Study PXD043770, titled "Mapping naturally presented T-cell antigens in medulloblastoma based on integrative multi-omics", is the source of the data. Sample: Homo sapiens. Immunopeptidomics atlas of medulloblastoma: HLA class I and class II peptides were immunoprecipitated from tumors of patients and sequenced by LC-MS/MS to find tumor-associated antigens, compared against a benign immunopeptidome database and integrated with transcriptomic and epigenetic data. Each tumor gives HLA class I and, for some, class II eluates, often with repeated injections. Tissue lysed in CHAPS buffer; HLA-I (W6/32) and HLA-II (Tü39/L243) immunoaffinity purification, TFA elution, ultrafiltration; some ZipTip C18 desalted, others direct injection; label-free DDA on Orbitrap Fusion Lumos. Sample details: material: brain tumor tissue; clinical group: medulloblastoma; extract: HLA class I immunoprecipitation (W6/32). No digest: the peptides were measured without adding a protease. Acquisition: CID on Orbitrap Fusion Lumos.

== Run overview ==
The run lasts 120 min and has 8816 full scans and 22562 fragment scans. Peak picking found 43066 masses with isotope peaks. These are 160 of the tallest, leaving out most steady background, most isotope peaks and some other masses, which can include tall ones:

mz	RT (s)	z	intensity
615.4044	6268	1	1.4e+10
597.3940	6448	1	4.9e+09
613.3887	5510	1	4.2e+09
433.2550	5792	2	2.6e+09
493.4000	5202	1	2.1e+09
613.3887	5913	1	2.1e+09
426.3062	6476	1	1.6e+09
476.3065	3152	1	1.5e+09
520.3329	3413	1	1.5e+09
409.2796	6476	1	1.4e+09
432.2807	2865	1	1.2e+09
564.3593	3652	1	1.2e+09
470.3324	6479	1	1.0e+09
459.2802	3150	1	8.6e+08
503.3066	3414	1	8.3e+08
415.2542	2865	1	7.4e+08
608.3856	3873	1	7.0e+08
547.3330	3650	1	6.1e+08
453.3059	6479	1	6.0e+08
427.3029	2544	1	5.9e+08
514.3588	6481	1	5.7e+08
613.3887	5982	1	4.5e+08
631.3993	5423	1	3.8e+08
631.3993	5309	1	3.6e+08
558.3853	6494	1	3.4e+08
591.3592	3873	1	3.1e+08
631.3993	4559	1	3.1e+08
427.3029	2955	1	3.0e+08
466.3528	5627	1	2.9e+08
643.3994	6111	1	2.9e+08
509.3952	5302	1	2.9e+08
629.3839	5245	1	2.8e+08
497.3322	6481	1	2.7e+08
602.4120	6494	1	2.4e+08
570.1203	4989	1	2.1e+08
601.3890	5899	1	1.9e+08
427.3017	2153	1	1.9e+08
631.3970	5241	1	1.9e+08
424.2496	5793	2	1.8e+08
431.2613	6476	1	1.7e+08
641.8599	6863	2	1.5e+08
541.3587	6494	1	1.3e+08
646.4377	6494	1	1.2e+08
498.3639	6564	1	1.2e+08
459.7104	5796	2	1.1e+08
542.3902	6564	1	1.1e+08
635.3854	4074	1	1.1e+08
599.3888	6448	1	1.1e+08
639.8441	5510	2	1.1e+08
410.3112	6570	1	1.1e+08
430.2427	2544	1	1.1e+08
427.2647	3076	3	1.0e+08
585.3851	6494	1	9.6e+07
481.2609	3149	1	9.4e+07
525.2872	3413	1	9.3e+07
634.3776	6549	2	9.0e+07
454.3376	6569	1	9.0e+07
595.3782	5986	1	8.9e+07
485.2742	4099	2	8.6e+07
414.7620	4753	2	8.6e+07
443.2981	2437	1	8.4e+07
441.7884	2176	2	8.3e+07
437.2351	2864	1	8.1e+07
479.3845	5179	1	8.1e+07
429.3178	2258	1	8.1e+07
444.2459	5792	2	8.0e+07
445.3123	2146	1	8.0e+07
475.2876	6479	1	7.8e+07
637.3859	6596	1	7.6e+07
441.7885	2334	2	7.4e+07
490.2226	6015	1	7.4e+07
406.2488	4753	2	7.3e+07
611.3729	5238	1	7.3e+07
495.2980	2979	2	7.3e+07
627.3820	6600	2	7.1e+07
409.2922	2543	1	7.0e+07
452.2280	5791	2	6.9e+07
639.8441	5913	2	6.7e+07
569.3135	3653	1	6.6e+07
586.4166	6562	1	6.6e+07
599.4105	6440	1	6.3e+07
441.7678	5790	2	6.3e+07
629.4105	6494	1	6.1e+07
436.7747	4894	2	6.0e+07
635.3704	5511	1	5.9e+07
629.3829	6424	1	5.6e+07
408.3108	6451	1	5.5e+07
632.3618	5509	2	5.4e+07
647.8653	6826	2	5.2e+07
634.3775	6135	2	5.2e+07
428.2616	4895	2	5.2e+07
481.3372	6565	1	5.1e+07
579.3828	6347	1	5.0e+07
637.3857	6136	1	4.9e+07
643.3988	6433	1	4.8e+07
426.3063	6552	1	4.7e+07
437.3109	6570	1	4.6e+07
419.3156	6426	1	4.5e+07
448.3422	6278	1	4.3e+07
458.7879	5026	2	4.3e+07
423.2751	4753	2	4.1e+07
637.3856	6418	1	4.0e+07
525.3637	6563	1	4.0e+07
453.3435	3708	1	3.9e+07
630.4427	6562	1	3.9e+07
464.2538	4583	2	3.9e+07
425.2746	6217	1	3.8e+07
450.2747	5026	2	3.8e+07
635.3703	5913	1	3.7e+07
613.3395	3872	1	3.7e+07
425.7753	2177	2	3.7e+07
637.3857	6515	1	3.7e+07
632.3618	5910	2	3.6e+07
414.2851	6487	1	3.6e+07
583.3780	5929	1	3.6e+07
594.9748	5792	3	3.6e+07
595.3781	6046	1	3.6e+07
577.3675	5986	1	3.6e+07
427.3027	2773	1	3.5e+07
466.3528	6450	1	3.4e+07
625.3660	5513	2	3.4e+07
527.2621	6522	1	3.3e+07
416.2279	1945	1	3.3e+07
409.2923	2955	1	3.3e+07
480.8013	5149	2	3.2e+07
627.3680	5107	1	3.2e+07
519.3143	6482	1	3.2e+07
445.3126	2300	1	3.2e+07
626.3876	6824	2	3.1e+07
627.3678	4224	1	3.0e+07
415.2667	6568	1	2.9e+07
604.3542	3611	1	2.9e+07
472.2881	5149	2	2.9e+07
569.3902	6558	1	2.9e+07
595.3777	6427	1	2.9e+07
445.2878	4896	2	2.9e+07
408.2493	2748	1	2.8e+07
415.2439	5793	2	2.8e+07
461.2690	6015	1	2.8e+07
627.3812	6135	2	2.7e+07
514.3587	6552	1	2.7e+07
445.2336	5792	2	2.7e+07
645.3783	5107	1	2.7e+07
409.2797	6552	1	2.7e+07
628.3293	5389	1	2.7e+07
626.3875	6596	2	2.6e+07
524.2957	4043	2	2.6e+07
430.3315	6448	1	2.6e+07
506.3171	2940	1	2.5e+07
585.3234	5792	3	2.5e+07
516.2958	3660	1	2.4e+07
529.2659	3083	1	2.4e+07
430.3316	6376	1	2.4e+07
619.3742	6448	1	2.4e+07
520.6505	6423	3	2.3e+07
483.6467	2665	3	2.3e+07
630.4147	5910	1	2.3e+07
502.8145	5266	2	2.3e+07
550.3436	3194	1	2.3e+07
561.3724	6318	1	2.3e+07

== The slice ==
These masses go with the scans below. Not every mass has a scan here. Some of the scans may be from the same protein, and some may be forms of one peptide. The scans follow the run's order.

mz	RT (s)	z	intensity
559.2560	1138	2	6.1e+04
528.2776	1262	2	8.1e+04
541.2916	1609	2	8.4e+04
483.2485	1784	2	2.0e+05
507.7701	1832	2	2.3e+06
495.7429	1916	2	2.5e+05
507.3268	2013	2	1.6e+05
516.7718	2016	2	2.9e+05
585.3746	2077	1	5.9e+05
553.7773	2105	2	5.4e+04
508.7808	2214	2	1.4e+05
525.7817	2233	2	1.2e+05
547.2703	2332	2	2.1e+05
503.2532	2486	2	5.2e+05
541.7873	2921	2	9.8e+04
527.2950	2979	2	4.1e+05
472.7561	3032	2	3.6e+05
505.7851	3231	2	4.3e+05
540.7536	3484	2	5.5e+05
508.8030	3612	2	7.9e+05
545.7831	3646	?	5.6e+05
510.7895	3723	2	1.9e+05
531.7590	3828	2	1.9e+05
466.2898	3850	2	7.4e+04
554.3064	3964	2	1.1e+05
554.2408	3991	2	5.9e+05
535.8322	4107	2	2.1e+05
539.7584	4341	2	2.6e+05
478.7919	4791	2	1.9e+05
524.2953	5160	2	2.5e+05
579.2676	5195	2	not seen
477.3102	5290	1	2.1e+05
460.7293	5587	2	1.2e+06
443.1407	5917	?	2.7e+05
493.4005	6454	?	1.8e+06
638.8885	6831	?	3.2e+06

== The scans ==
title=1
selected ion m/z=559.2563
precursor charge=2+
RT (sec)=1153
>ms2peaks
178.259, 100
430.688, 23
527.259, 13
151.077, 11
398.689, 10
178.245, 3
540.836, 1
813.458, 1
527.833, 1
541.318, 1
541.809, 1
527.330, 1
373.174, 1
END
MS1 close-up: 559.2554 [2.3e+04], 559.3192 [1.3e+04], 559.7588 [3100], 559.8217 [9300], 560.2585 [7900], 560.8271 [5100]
Likeliest peptide: no reliable match

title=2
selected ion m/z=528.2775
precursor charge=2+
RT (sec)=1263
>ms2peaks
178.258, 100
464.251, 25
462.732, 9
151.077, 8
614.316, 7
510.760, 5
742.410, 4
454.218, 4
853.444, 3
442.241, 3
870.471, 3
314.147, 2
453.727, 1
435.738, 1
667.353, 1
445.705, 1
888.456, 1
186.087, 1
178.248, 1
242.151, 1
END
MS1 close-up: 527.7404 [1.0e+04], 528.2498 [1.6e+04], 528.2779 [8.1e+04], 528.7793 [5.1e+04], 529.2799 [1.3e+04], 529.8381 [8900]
Likeliest peptide: GQQKPQEQI
Confidence: high, 99%
Annotated peaks: 186.087 is b2, 242.151 is y2-H2O, 314.147 is b3, 435.738 is y7^2+, 442.241 is b4, 453.727 is b8-H2O^2+, 454.218 is b8-NH3^2+, 462.732 is b8^2+, 614.316 is y5, 667.353 is b6, 742.410 is y6, 853.444 is y7-NH3, 870.471 is y7

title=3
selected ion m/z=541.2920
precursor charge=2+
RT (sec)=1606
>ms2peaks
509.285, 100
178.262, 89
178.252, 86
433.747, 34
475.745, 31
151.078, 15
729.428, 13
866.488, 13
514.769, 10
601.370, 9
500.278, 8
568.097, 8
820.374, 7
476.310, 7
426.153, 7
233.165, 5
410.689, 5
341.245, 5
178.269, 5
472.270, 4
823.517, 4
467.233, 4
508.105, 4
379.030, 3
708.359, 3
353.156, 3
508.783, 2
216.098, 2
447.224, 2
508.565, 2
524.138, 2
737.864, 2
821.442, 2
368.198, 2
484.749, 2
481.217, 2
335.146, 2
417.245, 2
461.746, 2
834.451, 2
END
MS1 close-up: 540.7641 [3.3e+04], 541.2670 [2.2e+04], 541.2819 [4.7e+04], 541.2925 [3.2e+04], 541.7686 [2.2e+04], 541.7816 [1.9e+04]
Likeliest peptide: SQHQARIEI
Confidence: high, 99%
Annotated peaks: 216.098 is b2, 335.146 is b3-H2O, 353.156 is b3, 433.747 is y7^2+, 467.233 is b8-NH3^2+, 475.745 is b8^2+, 481.217 is b4, 601.370 is y5, 708.359 is b6, 729.428 is y6, 821.442 is b7, 866.488 is y7

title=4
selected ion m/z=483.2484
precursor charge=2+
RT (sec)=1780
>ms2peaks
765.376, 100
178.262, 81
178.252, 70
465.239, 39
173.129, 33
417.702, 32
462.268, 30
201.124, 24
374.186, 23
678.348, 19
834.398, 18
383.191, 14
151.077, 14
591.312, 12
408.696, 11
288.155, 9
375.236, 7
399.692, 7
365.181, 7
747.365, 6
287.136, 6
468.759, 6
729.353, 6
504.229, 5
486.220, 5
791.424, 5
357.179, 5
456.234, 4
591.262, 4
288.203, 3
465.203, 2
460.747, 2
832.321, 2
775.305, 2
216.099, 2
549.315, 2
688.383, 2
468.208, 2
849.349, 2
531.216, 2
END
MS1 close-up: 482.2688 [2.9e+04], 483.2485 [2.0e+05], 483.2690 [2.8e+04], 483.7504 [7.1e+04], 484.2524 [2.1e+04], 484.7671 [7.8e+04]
Likeliest peptide: SLSSESSRL
Confidence: high, 99%
Annotated peaks: 173.129 is a2, 201.124 is b2, 288.155 is b3, 288.203 is y2, 357.179 is b4-H2O, 374.186 is y7-H2O^2+, 375.236 is y3, 383.191 is y7^2+, 408.696 is b8-H2O^2+, 417.702 is b8^2+, 462.268 is y4, 486.220 is b5-H2O, 504.229 is b5, 591.262 is b6, 591.312 is y5, 678.348 is y6, 747.365 is y7-H2O, 765.376 is y7, 834.398 is b8

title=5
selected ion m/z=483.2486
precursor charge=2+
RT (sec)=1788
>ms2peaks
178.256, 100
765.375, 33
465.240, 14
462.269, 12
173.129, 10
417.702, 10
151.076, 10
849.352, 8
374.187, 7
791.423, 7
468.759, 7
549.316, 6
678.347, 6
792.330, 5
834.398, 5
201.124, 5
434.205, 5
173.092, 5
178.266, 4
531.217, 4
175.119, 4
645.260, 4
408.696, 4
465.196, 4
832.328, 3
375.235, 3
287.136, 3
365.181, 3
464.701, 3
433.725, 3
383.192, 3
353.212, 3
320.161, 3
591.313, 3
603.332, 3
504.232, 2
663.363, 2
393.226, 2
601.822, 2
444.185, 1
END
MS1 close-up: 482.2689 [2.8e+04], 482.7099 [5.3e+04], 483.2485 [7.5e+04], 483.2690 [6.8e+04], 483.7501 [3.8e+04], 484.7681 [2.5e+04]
Same precursor as scan 4 and at about the same time. Recurring here: that scan's b8, b8^2+, y3, y4, y5, y6, y7 and y7^2+.
Likeliest peptide: SLSSESSRL
Confidence: fairly high, 95%
Also possible: LSSESSRLS (very low, 5%)
Annotated peaks for the leading candidate: 173.129 is a2, 201.124 is b2, 374.187 is y7-H2O^2+, 375.235 is y3, 383.192 is y7^2+, 408.696 is b8-H2O^2+, 417.702 is b8^2+, 462.269 is y4, 504.232 is b5, 591.313 is y5, 678.347 is y6, 765.375 is y7, 834.398 is b8

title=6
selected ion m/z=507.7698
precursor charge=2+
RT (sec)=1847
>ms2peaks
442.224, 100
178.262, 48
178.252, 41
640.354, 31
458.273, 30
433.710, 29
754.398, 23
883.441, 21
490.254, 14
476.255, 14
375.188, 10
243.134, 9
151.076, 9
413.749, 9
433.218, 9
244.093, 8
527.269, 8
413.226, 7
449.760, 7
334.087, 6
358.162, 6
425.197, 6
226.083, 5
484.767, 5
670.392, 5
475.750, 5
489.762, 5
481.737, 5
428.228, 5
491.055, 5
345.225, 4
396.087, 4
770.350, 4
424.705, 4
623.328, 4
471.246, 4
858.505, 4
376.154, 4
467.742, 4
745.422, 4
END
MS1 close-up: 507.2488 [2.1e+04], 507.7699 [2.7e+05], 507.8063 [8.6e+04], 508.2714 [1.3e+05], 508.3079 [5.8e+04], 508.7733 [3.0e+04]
Likeliest peptide: RQGANINEI
Confidence: high, 99%
Annotated peaks: 226.083 is internal NE-H2O, 243.134 is y2-H2O, 244.093 is internal NE, 358.162 is y3-NH3, 375.188 is y3, 413.226 is b4, 433.218 is b8-H2O^2+, 433.710 is b8-NH3^2+, 442.224 is b8^2+, 471.246 is y4-NH3, 527.269 is b5, 623.328 is b6-NH3, 640.354 is b6, 754.398 is b7, 883.441 is b8

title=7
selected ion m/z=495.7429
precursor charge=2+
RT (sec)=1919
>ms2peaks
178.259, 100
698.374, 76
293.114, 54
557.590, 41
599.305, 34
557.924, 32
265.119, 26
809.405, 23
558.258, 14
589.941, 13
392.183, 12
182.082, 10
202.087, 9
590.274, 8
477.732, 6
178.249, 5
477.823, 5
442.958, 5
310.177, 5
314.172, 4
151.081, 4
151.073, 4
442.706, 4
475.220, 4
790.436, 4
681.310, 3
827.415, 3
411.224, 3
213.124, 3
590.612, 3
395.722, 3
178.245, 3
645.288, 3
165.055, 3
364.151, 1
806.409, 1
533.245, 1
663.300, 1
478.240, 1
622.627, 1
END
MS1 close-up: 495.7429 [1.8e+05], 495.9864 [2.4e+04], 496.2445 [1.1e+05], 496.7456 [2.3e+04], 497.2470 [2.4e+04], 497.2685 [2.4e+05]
Likeliest peptide: YEVTSTKY
Confidence: high, 99%
Annotated peaks: 182.082 is y1, 265.119 is a2, 293.114 is b2, 310.177 is y2, 392.183 is b3, 411.224 is y3, 475.220 is b4-H2O, 599.305 is y5, 663.300 is b6-H2O, 681.310 is b6, 698.374 is y6, 809.405 is b7, 827.415 is y7

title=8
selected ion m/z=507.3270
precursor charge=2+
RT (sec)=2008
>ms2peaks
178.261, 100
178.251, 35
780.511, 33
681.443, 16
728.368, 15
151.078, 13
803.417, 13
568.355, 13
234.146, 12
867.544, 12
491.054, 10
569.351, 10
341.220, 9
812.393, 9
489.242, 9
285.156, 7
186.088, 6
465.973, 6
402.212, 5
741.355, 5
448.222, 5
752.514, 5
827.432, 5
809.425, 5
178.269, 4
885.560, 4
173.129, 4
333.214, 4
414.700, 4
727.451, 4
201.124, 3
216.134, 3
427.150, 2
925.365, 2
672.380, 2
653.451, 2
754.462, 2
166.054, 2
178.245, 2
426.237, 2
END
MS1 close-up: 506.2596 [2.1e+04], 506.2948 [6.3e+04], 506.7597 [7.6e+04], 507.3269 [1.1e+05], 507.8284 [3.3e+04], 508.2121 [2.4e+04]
Likeliest peptide: RLIQGLVSK
Confidence: low, 50%
Also possible: RLLQGLVSK (low, 50%)
Annotated peaks for the leading candidate: 216.134 is y2-H2O, 234.146 is y2, 333.214 is y3, 568.355 is b5, 653.451 is a6, 681.443 is b6, 752.514 is a7, 780.511 is b7, 867.544 is b8

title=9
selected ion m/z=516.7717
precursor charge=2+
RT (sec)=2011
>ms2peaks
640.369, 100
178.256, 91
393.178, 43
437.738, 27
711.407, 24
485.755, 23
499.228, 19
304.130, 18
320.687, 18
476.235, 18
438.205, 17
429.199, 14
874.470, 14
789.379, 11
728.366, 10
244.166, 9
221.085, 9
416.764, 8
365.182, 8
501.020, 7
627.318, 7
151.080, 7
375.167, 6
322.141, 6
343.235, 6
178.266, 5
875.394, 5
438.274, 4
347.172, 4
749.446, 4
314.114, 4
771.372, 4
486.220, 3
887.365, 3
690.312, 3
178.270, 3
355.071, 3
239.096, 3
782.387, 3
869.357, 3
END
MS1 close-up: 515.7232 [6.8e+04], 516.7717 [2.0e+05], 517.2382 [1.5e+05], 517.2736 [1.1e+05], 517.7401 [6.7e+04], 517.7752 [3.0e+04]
Likeliest peptide: GTYAPAEVPK
Confidence: high, 99%
Annotated peaks: 244.166 is y2, 304.130 is b3-H2O, 320.687 is y6^2+, 322.141 is b3, 343.235 is y3, 365.182 is a4, 375.167 is b4-H2O, 393.178 is b4, 437.738 is y8^2+, 640.369 is y6, 690.312 is b7, 711.407 is y7, 771.372 is b8-H2O, 789.379 is b8, 874.470 is y8

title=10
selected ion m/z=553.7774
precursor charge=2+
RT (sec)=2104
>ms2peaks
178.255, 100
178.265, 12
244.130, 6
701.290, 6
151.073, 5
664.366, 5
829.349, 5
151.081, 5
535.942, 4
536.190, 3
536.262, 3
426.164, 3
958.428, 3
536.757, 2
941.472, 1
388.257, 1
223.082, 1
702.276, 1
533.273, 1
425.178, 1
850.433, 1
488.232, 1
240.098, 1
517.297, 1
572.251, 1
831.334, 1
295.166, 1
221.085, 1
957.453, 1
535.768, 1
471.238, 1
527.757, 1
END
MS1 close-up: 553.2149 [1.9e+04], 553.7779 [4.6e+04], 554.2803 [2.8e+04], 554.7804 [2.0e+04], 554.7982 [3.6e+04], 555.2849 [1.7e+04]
Likeliest peptide: QQGEFEQKL
Confidence: high, 99%
Annotated peaks: 240.098 is b2-NH3, 388.257 is y3, 425.178 is b4-H2O, 426.164 is b4-NH3, 488.232 is b8^2+, 517.297 is y4, 572.251 is b5-H2O, 664.366 is y5, 701.290 is b6-H2O, 702.276 is b6-NH3, 829.349 is b7-H2O, 850.433 is y7, 957.453 is b8-H2O, 958.428 is b8-NH3

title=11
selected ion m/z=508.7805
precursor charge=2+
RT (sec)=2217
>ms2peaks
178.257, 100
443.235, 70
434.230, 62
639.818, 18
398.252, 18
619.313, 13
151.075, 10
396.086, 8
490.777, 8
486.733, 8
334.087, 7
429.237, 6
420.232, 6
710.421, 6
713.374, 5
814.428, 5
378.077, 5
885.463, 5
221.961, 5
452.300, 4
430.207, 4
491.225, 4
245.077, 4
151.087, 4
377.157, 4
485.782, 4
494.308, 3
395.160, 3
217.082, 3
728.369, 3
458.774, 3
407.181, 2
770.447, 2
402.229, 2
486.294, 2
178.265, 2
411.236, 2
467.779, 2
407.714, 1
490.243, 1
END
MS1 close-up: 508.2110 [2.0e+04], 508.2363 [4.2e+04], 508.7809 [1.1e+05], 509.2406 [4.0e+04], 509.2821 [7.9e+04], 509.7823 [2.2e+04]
Likeliest peptide: RQLPAM(+15.99)TAL
Confidence: high, 98%
Annotated peaks: 398.252 is b3, 407.714 is b7^2+, 434.230 is b8-H2O^2+, 443.235 is b8^2+, 619.313 is y6, 713.374 is b6, 814.428 is b7, 885.463 is b8

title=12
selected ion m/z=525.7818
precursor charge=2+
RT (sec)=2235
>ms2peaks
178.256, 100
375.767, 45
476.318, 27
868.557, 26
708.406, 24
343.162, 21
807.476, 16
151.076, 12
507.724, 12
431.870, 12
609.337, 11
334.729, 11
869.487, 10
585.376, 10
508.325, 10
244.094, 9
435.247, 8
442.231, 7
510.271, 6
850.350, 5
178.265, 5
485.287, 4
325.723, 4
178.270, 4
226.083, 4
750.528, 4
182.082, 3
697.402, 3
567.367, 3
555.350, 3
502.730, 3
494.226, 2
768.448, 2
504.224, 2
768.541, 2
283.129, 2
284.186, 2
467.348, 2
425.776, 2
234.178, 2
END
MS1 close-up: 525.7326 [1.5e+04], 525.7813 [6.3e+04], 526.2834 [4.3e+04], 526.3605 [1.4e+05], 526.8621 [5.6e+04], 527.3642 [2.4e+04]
Likeliest peptide: NEVVVRATY
Confidence: high, 99%
Annotated peaks: 182.082 is y1, 226.083 is b2-H2O, 244.094 is b2, 283.129 is y2, 343.162 is b3, 435.247 is b8^2+, 442.231 is b4, 510.271 is y4, 609.337 is y5, 697.402 is b6, 708.406 is y6, 807.476 is y7, 869.487 is b8

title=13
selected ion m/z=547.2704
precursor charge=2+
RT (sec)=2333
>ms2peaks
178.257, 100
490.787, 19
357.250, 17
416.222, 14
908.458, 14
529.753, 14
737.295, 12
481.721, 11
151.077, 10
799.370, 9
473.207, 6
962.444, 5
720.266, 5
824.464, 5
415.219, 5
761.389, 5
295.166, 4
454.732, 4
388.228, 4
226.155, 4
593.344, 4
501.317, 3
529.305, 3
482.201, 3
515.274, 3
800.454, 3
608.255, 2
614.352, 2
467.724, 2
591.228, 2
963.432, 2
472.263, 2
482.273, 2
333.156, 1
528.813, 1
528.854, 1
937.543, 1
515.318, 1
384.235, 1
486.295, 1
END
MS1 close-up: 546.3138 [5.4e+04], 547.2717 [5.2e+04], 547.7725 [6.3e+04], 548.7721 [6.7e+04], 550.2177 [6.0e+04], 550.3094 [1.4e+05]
Likeliest peptide: GQFM(+15.99)QEPKI
Confidence: high, 99%
Annotated peaks: 333.156 is b3, 357.250 is y3, 454.732 is y7^2+, 473.207 is b8-NH3^2+, 481.721 is b8^2+, 486.295 is y4, 515.274 is prec-CH4SO^2+, 591.228 is b5-NH3, 608.255 is b5, 614.352 is y5, 720.266 is b6-NH3, 737.295 is b6, 761.389 is y6, 908.458 is y7, 962.444 is b8

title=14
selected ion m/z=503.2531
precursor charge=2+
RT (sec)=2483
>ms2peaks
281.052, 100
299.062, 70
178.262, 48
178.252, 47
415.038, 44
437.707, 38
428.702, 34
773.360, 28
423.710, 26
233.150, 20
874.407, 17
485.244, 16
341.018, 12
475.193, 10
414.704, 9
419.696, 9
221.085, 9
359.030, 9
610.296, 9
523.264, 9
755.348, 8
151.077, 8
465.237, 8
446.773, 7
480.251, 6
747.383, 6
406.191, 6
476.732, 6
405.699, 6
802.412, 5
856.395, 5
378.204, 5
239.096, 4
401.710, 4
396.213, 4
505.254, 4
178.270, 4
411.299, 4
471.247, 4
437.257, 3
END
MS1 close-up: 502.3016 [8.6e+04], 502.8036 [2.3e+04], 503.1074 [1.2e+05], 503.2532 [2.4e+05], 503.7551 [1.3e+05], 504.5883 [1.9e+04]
Likeliest peptide: GQHSISYTL
Confidence: high, 99%
Annotated peaks: 233.150 is y2, 378.204 is y3-H2O, 396.213 is y3, 401.710 is y7-H2O^2+, 428.702 is b8-H2O^2+, 437.707 is b8^2+, 465.237 is y4-H2O, 505.254 is b5-H2O, 523.264 is b5, 610.296 is b6, 755.348 is b7-H2O, 773.360 is b7, 802.412 is y7-H2O, 856.395 is b8-H2O, 874.407 is b8

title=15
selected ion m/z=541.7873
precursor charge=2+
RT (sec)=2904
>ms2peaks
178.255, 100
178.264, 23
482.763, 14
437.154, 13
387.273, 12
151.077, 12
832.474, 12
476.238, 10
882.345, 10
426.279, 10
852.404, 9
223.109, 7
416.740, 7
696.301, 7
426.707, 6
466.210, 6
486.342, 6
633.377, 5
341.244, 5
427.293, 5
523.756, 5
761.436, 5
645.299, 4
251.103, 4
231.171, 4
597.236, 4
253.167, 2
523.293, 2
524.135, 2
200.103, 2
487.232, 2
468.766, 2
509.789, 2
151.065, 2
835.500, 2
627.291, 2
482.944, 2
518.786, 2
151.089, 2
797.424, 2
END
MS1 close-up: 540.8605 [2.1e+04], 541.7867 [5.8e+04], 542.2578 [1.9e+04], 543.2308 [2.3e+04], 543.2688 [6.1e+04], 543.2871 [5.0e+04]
Likeliest peptide: SYAQM(+15.99)VRVL
Confidence: high, 99%
Annotated peaks: 223.109 is a2, 231.171 is y2, 251.103 is b2, 387.273 is y3, 416.740 is y7^2+, 426.707 is b7^2+, 476.238 is b8^2+, 486.342 is y4, 509.789 is prec-CH4SO^2+, 597.236 is b5, 633.377 is y5, 696.301 is b6, 761.436 is y6, 832.474 is y7, 852.404 is b7

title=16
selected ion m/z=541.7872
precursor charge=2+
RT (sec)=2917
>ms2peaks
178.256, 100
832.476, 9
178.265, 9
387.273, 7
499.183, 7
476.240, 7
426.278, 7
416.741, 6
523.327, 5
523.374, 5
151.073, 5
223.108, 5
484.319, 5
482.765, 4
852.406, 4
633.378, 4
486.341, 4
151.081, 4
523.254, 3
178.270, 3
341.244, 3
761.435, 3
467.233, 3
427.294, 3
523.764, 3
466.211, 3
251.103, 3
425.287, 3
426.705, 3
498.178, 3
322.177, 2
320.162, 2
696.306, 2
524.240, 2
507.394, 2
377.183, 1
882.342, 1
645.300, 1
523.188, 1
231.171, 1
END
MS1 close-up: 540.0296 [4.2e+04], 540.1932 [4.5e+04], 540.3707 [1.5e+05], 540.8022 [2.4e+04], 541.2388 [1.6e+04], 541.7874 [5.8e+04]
The same precursor as scan 15 and at about the same time. Shared peaks include that scan's b8^2+, y2, y3, y4, y5, y6, y7 and y7^2+.
Likeliest peptide: SYAQM(+15.99)VRVL
Confidence: high, 99%
Annotated peaks: 223.108 is a2, 231.171 is y2, 251.103 is b2, 387.273 is y3, 416.741 is y7^2+, 426.705 is b7^2+, 467.233 is b8-H2O^2+, 476.240 is b8^2+, 486.341 is y4, 633.378 is y5, 696.306 is b6, 761.435 is y6, 832.476 is y7, 852.406 is b7

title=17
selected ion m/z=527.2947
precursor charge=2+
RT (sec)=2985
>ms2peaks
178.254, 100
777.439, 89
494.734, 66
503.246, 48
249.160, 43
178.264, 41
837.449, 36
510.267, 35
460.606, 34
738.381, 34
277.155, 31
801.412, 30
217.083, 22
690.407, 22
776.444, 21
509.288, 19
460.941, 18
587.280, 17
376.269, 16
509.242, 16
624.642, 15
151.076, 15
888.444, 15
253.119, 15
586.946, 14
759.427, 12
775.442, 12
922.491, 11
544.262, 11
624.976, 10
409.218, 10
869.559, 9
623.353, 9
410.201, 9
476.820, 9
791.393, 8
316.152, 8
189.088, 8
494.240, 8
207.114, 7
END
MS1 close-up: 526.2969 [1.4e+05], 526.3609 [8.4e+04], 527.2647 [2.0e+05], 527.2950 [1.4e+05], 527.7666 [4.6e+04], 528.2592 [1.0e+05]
Likeliest peptide: YLSSLKETL
Confidence: medium, 70%
Also possible: IYSSKTLEL (very low, 15%)
Annotated peaks for the leading candidate: 249.160 is a2, 277.155 is b2, 690.407 is y6, 759.427 is y7-H2O, 777.439 is y7, 922.491 is b8
Probably co-isolated: SEVDLTRSF, 2+, precursor 527.27. Ions: 217.083 is b2, 253.119 is y2, 316.152 is b3, 409.218 is y3, 510.267 is y4, 544.262 is b5, 623.353 is y5, 738.381 is y6, 801.412 is b7, 837.449 is y7, 888.444 is b8

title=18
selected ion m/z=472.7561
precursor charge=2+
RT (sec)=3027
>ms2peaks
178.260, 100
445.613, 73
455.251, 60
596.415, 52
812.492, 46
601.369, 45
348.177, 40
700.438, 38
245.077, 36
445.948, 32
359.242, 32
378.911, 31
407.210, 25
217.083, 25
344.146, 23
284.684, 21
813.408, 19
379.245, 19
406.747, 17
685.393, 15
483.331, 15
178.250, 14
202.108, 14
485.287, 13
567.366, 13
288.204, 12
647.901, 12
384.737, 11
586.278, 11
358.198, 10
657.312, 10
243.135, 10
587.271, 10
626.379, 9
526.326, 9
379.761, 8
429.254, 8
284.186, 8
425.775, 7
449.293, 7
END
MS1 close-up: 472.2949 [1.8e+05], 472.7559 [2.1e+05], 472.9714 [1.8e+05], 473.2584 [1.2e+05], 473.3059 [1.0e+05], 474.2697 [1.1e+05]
Likeliest peptide: DEVELARI
Confidence: high, 99%
Annotated peaks: 217.083 is a2, 245.077 is b2, 288.204 is y2, 344.146 is b3, 359.242 is y3, 407.210 is b7^2+, 586.278 is b5, 601.369 is y5, 657.312 is b6, 700.438 is y6, 813.408 is b7

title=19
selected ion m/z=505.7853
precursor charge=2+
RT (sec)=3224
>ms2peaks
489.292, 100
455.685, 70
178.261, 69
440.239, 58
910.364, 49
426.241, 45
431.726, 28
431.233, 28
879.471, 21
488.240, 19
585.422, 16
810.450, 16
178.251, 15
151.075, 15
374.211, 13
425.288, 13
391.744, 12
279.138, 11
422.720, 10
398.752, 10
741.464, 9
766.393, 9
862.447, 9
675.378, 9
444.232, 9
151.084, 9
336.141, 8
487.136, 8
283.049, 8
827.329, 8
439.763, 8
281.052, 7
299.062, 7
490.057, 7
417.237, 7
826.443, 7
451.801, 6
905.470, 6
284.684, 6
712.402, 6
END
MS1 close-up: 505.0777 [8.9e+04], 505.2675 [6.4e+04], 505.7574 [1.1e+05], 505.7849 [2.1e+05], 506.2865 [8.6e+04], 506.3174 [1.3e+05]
Likeliest peptide: SLSLHNNLL
Confidence: fairly high, 90%
Annotated peaks: 431.233 is b8-H2O^2+, 431.726 is b8-NH3^2+, 440.239 is b8^2+, 766.393 is b7, 810.450 is y7, 862.447 is b8-NH3, 879.471 is b8
Probably co-isolated: LLM(+15.99)TSLTES, 2+, precursor 505.76. Ions: 336.141 is y3, 374.211 is b3, 675.378 is b6, 905.470 is b8

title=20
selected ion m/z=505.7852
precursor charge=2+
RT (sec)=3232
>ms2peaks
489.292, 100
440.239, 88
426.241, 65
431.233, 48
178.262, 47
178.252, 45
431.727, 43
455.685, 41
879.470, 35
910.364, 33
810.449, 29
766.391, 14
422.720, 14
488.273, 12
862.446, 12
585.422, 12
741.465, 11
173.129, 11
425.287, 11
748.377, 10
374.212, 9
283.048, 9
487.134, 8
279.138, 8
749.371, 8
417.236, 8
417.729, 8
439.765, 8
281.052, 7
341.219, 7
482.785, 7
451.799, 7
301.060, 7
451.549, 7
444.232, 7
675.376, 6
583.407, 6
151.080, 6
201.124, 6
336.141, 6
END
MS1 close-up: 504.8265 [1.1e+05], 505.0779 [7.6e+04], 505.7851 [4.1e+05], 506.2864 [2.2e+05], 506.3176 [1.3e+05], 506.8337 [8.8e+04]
Same precursor as scan 19 and at about the same time. Shared peaks include that scan's b7, b8, b8^2+ and y7.
Likeliest peptide: SLSLHNNLL
Confidence: fairly high, 90%
Annotated peaks: 173.129 is a2, 201.124 is b2, 341.219 is y3-H2O, 431.233 is b8-H2O^2+, 431.727 is b8-NH3^2+, 440.239 is b8^2+, 748.377 is b7-H2O, 766.391 is b7, 810.449 is y7, 862.446 is b8-NH3, 879.470 is b8

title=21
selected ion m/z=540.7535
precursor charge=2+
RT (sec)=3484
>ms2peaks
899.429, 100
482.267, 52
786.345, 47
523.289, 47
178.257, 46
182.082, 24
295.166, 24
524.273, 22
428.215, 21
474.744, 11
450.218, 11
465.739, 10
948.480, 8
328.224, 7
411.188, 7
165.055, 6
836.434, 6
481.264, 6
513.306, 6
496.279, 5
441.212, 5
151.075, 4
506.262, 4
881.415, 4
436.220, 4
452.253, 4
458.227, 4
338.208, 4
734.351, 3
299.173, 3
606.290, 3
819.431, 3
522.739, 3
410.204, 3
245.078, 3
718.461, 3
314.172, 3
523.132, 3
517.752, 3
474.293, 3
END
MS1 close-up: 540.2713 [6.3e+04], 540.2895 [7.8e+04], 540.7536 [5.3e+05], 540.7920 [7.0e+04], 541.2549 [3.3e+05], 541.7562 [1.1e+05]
Likeliest peptide: DETGHFVLY
Confidence: fairly high, 90%
Annotated peaks: 182.082 is y1, 245.078 is b2, 295.166 is y2, 441.212 is b8-H2O^2+, 450.218 is b8^2+, 523.289 is y4-H2O, 786.345 is b7, 836.434 is y7, 881.415 is b8-H2O, 899.429 is b8

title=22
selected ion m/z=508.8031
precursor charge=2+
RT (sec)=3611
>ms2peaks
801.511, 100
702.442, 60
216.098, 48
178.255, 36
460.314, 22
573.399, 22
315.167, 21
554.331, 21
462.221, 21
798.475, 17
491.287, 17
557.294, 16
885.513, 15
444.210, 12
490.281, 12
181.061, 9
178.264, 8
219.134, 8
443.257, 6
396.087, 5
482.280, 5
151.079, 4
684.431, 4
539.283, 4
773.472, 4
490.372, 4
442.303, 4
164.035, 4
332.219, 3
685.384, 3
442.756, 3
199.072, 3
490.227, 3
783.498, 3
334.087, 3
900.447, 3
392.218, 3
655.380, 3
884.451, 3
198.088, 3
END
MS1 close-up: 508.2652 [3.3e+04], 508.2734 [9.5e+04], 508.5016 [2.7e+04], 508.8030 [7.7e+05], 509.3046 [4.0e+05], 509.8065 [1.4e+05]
Likeliest peptide: SQVEIKLSL
Confidence: high, 99%
Annotated peaks: 198.088 is b2-H2O, 199.072 is b2-NH3, 216.098 is b2, 219.134 is y2, 315.167 is b3, 332.219 is y3, 442.303 is y4-H2O, 443.257 is b8^2+, 444.210 is b4, 460.314 is y4, 539.283 is b5-H2O, 557.294 is b5, 573.399 is y5, 684.431 is y6-H2O, 685.384 is b6, 702.442 is y6, 783.498 is y7-H2O, 798.475 is b7, 801.511 is y7, 885.513 is b8
Probably co-isolated: VLNNITNDL, 2+, precursor 508.27. Ions: 462.221 is y4, 554.331 is b5, 655.380 is b6, 884.451 is b8

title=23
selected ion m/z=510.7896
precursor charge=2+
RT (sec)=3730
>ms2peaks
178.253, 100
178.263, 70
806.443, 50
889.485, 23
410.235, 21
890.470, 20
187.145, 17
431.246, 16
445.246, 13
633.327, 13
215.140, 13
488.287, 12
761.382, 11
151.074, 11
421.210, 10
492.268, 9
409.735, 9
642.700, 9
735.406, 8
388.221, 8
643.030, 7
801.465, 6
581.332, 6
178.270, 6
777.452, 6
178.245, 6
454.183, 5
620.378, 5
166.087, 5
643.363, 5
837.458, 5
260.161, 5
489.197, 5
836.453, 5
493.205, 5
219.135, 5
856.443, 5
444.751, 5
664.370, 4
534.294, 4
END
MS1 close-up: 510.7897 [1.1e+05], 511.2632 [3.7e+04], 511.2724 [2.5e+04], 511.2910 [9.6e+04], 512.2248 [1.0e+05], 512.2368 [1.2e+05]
Likeliest peptide: TLADFKNVL
Confidence: high, 99%
Annotated peaks: 187.145 is a2, 215.140 is b2, 445.246 is b8^2+, 620.378 is y5, 735.406 is y6, 806.443 is y7, 889.485 is b8

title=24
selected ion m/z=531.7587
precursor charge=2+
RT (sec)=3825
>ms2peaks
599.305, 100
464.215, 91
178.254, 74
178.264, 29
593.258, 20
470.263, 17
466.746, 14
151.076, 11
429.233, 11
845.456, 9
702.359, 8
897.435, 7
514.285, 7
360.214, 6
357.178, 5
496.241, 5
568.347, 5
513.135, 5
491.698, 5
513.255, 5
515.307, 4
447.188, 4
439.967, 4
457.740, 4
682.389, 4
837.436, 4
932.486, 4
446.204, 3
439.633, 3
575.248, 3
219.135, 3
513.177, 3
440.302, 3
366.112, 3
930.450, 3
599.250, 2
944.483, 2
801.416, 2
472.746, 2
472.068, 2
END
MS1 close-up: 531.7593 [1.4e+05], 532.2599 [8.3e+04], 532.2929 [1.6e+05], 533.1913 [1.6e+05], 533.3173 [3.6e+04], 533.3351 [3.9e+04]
Likeliest peptide: NELLEPNSF
Confidence: high, 99%
Annotated peaks: 357.178 is b3, 446.204 is y4-H2O, 447.188 is y4-NH3, 464.215 is y4, 470.263 is b4, 575.248 is y5-H2O, 593.258 is y5, 599.305 is b5, 801.416 is y7-H2O, 897.435 is b8

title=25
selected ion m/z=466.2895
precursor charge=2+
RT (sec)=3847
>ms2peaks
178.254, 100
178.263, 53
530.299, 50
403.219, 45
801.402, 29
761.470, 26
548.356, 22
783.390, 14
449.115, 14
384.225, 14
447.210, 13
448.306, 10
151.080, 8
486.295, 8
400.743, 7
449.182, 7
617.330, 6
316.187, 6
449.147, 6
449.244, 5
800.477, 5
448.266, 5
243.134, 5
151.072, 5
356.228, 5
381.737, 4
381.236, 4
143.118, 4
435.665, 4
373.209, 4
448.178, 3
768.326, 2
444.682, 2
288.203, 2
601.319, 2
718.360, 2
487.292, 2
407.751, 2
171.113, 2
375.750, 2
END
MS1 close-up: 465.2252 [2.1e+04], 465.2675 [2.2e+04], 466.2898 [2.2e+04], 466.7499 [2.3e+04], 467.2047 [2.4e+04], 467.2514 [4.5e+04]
Likeliest peptide: AVGGVFLRI
Confidence: fairly high, 95%
Annotated peaks: 143.118 is a2, 171.113 is b2, 288.203 is y2, 356.228 is a5, 381.236 is y7^2+, 384.225 is b5, 400.743 is b8^2+, 548.356 is y4, 761.470 is y7, 800.477 is b8

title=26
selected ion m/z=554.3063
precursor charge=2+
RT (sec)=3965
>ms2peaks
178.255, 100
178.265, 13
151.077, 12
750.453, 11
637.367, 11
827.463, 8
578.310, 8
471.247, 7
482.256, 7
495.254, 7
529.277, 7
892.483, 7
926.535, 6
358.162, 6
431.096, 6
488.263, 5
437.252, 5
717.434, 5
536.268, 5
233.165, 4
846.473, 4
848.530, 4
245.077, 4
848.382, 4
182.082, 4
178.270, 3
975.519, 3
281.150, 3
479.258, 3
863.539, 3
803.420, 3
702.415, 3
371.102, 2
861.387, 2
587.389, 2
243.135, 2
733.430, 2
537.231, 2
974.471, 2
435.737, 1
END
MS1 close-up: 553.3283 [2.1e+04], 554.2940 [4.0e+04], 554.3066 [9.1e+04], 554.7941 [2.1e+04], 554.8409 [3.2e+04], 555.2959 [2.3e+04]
Likeliest peptide: DEIISIRVY
Confidence: high, 99%
Annotated peaks: 182.082 is y1, 245.077 is b2, 281.150 is y2, 358.162 is b3, 437.252 is y3, 471.247 is b4, 637.367 is y5, 733.430 is y6-NH3, 750.453 is y6, 827.463 is b7, 863.539 is y7, 926.535 is b8

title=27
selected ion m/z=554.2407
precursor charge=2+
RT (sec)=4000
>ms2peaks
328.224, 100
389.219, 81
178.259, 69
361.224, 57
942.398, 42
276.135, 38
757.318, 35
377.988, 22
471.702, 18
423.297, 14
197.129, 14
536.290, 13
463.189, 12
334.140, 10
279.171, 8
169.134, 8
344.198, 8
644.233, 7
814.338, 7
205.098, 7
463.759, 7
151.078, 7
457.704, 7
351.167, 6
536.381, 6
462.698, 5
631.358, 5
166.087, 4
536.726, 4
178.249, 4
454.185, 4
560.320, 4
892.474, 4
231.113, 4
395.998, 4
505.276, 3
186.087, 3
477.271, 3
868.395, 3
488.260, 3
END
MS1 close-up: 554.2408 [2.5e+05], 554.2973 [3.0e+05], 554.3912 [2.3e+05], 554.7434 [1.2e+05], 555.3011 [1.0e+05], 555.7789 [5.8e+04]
Likeliest peptide: DEHDFLGQF
Confidence: high, 99%
Annotated peaks: 166.087 is y1, 276.135 is y2-H2O, 334.140 is y3-NH3, 351.167 is y3, 462.698 is b8-H2O^2+, 463.189 is b8-NH3^2+, 471.702 is b8^2+, 644.233 is b5, 757.318 is b6, 814.338 is b7, 942.398 is b8

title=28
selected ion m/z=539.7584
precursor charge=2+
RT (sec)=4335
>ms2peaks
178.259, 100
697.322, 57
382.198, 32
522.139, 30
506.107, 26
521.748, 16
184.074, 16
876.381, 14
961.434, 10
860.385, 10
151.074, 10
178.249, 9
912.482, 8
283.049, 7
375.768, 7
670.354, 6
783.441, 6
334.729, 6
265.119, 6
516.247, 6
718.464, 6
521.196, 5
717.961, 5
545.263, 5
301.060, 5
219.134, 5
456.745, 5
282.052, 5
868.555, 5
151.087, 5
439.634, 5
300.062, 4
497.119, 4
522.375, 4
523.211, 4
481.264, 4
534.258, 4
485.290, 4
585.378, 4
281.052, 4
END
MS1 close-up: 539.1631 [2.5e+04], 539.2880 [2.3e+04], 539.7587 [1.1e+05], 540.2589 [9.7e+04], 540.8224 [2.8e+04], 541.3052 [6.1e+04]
Likeliest peptide: AISDFYYTV
Confidence: high, 99%
Annotated peaks: 219.134 is y2, 382.198 is y3, 516.247 is b5-H2O, 534.258 is b5, 545.263 is y4, 697.322 is b6, 860.385 is b7, 876.381 is y7-H2O, 961.434 is b8

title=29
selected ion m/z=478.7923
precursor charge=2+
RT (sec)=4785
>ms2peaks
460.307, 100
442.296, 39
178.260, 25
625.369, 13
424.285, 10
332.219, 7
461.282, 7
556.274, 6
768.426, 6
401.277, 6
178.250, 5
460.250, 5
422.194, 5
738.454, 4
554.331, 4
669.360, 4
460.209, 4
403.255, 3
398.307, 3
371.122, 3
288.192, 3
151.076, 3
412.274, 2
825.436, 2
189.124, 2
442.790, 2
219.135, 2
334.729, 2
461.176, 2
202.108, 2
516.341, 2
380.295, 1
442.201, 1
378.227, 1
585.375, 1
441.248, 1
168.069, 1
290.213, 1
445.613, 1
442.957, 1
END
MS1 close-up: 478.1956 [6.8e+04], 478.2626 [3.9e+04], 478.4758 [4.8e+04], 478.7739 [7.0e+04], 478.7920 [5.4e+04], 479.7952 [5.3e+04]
Likeliest peptide: AQLQLALSL
Confidence: fairly high, 85%
Annotated peaks: 219.135 is y2, 332.219 is y3, 403.255 is y4, 441.248 is b4, 516.341 is y5, 554.331 is b5, 625.369 is b6, 738.454 is b7
Probably co-isolated: NLNDVLVGL, 2+, precursor 478.77. Ions: 189.124 is y2, 288.192 is y3, 401.277 is y4, 556.274 is b5, 669.360 is b6, 768.426 is b7

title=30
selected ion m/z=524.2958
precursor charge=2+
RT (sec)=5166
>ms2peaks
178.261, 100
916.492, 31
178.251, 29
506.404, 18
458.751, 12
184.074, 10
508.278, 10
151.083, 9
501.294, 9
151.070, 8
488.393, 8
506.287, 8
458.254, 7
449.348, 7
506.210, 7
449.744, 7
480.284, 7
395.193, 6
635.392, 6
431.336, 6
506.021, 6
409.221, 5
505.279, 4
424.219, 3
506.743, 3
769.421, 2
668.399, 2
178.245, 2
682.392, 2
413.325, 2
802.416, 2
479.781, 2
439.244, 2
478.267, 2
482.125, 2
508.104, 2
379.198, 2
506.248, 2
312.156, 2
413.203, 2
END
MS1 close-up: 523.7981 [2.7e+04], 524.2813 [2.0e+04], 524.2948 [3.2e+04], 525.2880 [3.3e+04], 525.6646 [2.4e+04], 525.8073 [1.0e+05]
Likeliest peptide: (-17.03)-QLSTIRSFL
Confidence: high, 99%
Annotated peaks: 312.156 is b3, 395.193 is b4-H2O, 413.203 is b4, 449.744 is b8-H2O^2+, 458.751 is b8^2+, 505.279 is y4-NH3, 508.278 is b5-H2O, 635.392 is y5, 682.392 is b6, 769.421 is b7, 916.492 is b8

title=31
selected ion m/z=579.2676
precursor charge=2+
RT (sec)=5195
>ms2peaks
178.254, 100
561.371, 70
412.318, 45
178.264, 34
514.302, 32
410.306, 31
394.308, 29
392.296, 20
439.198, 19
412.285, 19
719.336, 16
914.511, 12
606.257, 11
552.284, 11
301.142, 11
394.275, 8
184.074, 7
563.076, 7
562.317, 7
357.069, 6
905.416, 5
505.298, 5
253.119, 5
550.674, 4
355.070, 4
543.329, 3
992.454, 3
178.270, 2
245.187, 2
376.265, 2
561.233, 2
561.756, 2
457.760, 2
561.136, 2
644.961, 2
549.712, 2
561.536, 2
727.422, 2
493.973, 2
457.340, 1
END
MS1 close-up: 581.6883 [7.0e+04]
Likeliest peptide: TENNFIWSF
Confidence: fairly high, 90%
Annotated peaks: 253.119 is y2, 439.198 is y3, 552.284 is y4, 606.257 is b5, 719.336 is b6, 905.416 is b7, 992.454 is b8

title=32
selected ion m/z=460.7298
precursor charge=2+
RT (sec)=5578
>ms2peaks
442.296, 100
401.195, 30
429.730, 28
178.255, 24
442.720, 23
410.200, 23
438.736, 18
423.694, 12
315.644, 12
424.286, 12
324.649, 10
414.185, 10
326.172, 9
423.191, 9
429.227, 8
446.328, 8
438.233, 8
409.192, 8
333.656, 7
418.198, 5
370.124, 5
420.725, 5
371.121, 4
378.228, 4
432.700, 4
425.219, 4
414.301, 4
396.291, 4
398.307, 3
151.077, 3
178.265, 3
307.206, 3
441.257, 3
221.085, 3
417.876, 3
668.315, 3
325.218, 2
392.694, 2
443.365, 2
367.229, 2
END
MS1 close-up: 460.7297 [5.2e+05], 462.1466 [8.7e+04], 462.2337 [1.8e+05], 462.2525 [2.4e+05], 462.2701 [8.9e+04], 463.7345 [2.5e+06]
Likeliest peptide: not identified

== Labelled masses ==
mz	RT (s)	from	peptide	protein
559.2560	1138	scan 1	unassigned	-
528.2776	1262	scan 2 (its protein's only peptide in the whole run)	GQQKPQEQI	HS1BP3 (rests on one peptide)
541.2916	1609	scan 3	SQHQARIEI	HSPA5
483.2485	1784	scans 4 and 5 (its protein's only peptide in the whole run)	SLSSESSRL	ATF6B (rests on one peptide)
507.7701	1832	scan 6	RQGANINEI	PCBP1
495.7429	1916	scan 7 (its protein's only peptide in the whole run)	YEVTSTKY	TMEM258 (rests on one peptide)
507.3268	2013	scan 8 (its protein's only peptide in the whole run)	RLIQGLVSK (I or L uncertain)	SLC22A2 (or a close relative) (rests on one peptide)
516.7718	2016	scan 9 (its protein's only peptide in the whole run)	GTYAPAEVPK	AKR1C1 (or a close relative) (rests on one peptide)
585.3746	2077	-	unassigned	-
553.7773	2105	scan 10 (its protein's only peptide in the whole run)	QQGEFEQKL	CEP85L (rests on one peptide)
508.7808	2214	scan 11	RQLPAM(+15.99)TAL	FLII
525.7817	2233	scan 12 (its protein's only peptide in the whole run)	NEVVVRATY	ARAP3 (rests on one peptide)
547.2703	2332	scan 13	GQFM(+15.99)QEPKI	ITIH2
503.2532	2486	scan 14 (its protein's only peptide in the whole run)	GQHSISYTL	PELI2 (or a close relative) (rests on one peptide)
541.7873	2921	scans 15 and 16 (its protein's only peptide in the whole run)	SYAQM(+15.99)VRVL	CPZ (rests on one peptide)
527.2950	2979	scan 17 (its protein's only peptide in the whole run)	YLSSLKETL (uncertain)	HPS3, if the peptide is right (rests on one peptide)
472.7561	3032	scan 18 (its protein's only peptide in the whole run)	DEVELARI	PPM1G (rests on one peptide)
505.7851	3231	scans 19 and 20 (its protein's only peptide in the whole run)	SLSLHNNLL	LRRC58 (rests on one peptide)
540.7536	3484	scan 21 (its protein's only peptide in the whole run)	DETGHFVLY	PPWD1 (rests on one peptide)
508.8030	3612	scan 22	SQVEIKLSL	FLII
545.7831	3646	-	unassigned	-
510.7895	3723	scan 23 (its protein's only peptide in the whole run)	TLADFKNVL	DVL1P1 (or a close relative) (rests on one peptide)
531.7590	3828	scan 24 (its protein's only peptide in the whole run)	NELLEPNSF	ELF1 (rests on one peptide)
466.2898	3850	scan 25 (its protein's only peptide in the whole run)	AVGGVFLRI	DNAJC13 (rests on one peptide)
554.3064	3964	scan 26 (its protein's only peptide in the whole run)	DEIISIRVY	MYOF (rests on one peptide)
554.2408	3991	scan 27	DEHDFLGQF	CPNE2
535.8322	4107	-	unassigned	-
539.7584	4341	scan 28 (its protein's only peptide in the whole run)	AISDFYYTV	SELENON (rests on one peptide)
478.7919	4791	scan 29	AQLQLALSL	EPN1
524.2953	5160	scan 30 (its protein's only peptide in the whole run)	(-17.03)-QLSTIRSFL	EIF3L (rests on one peptide)
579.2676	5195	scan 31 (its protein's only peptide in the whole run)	TENNFIWSF	ADGRL4 (rests on one peptide)
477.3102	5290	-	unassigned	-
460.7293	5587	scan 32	unassigned	-
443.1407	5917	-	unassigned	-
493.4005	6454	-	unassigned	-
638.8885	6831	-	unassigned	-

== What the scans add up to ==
- Scans 11 and 22: 2 peptides of Protein flightless-1 homolog (FLII, Q13045). These scans cover residues 192-200 and 1213-1221 of its 1269 residues.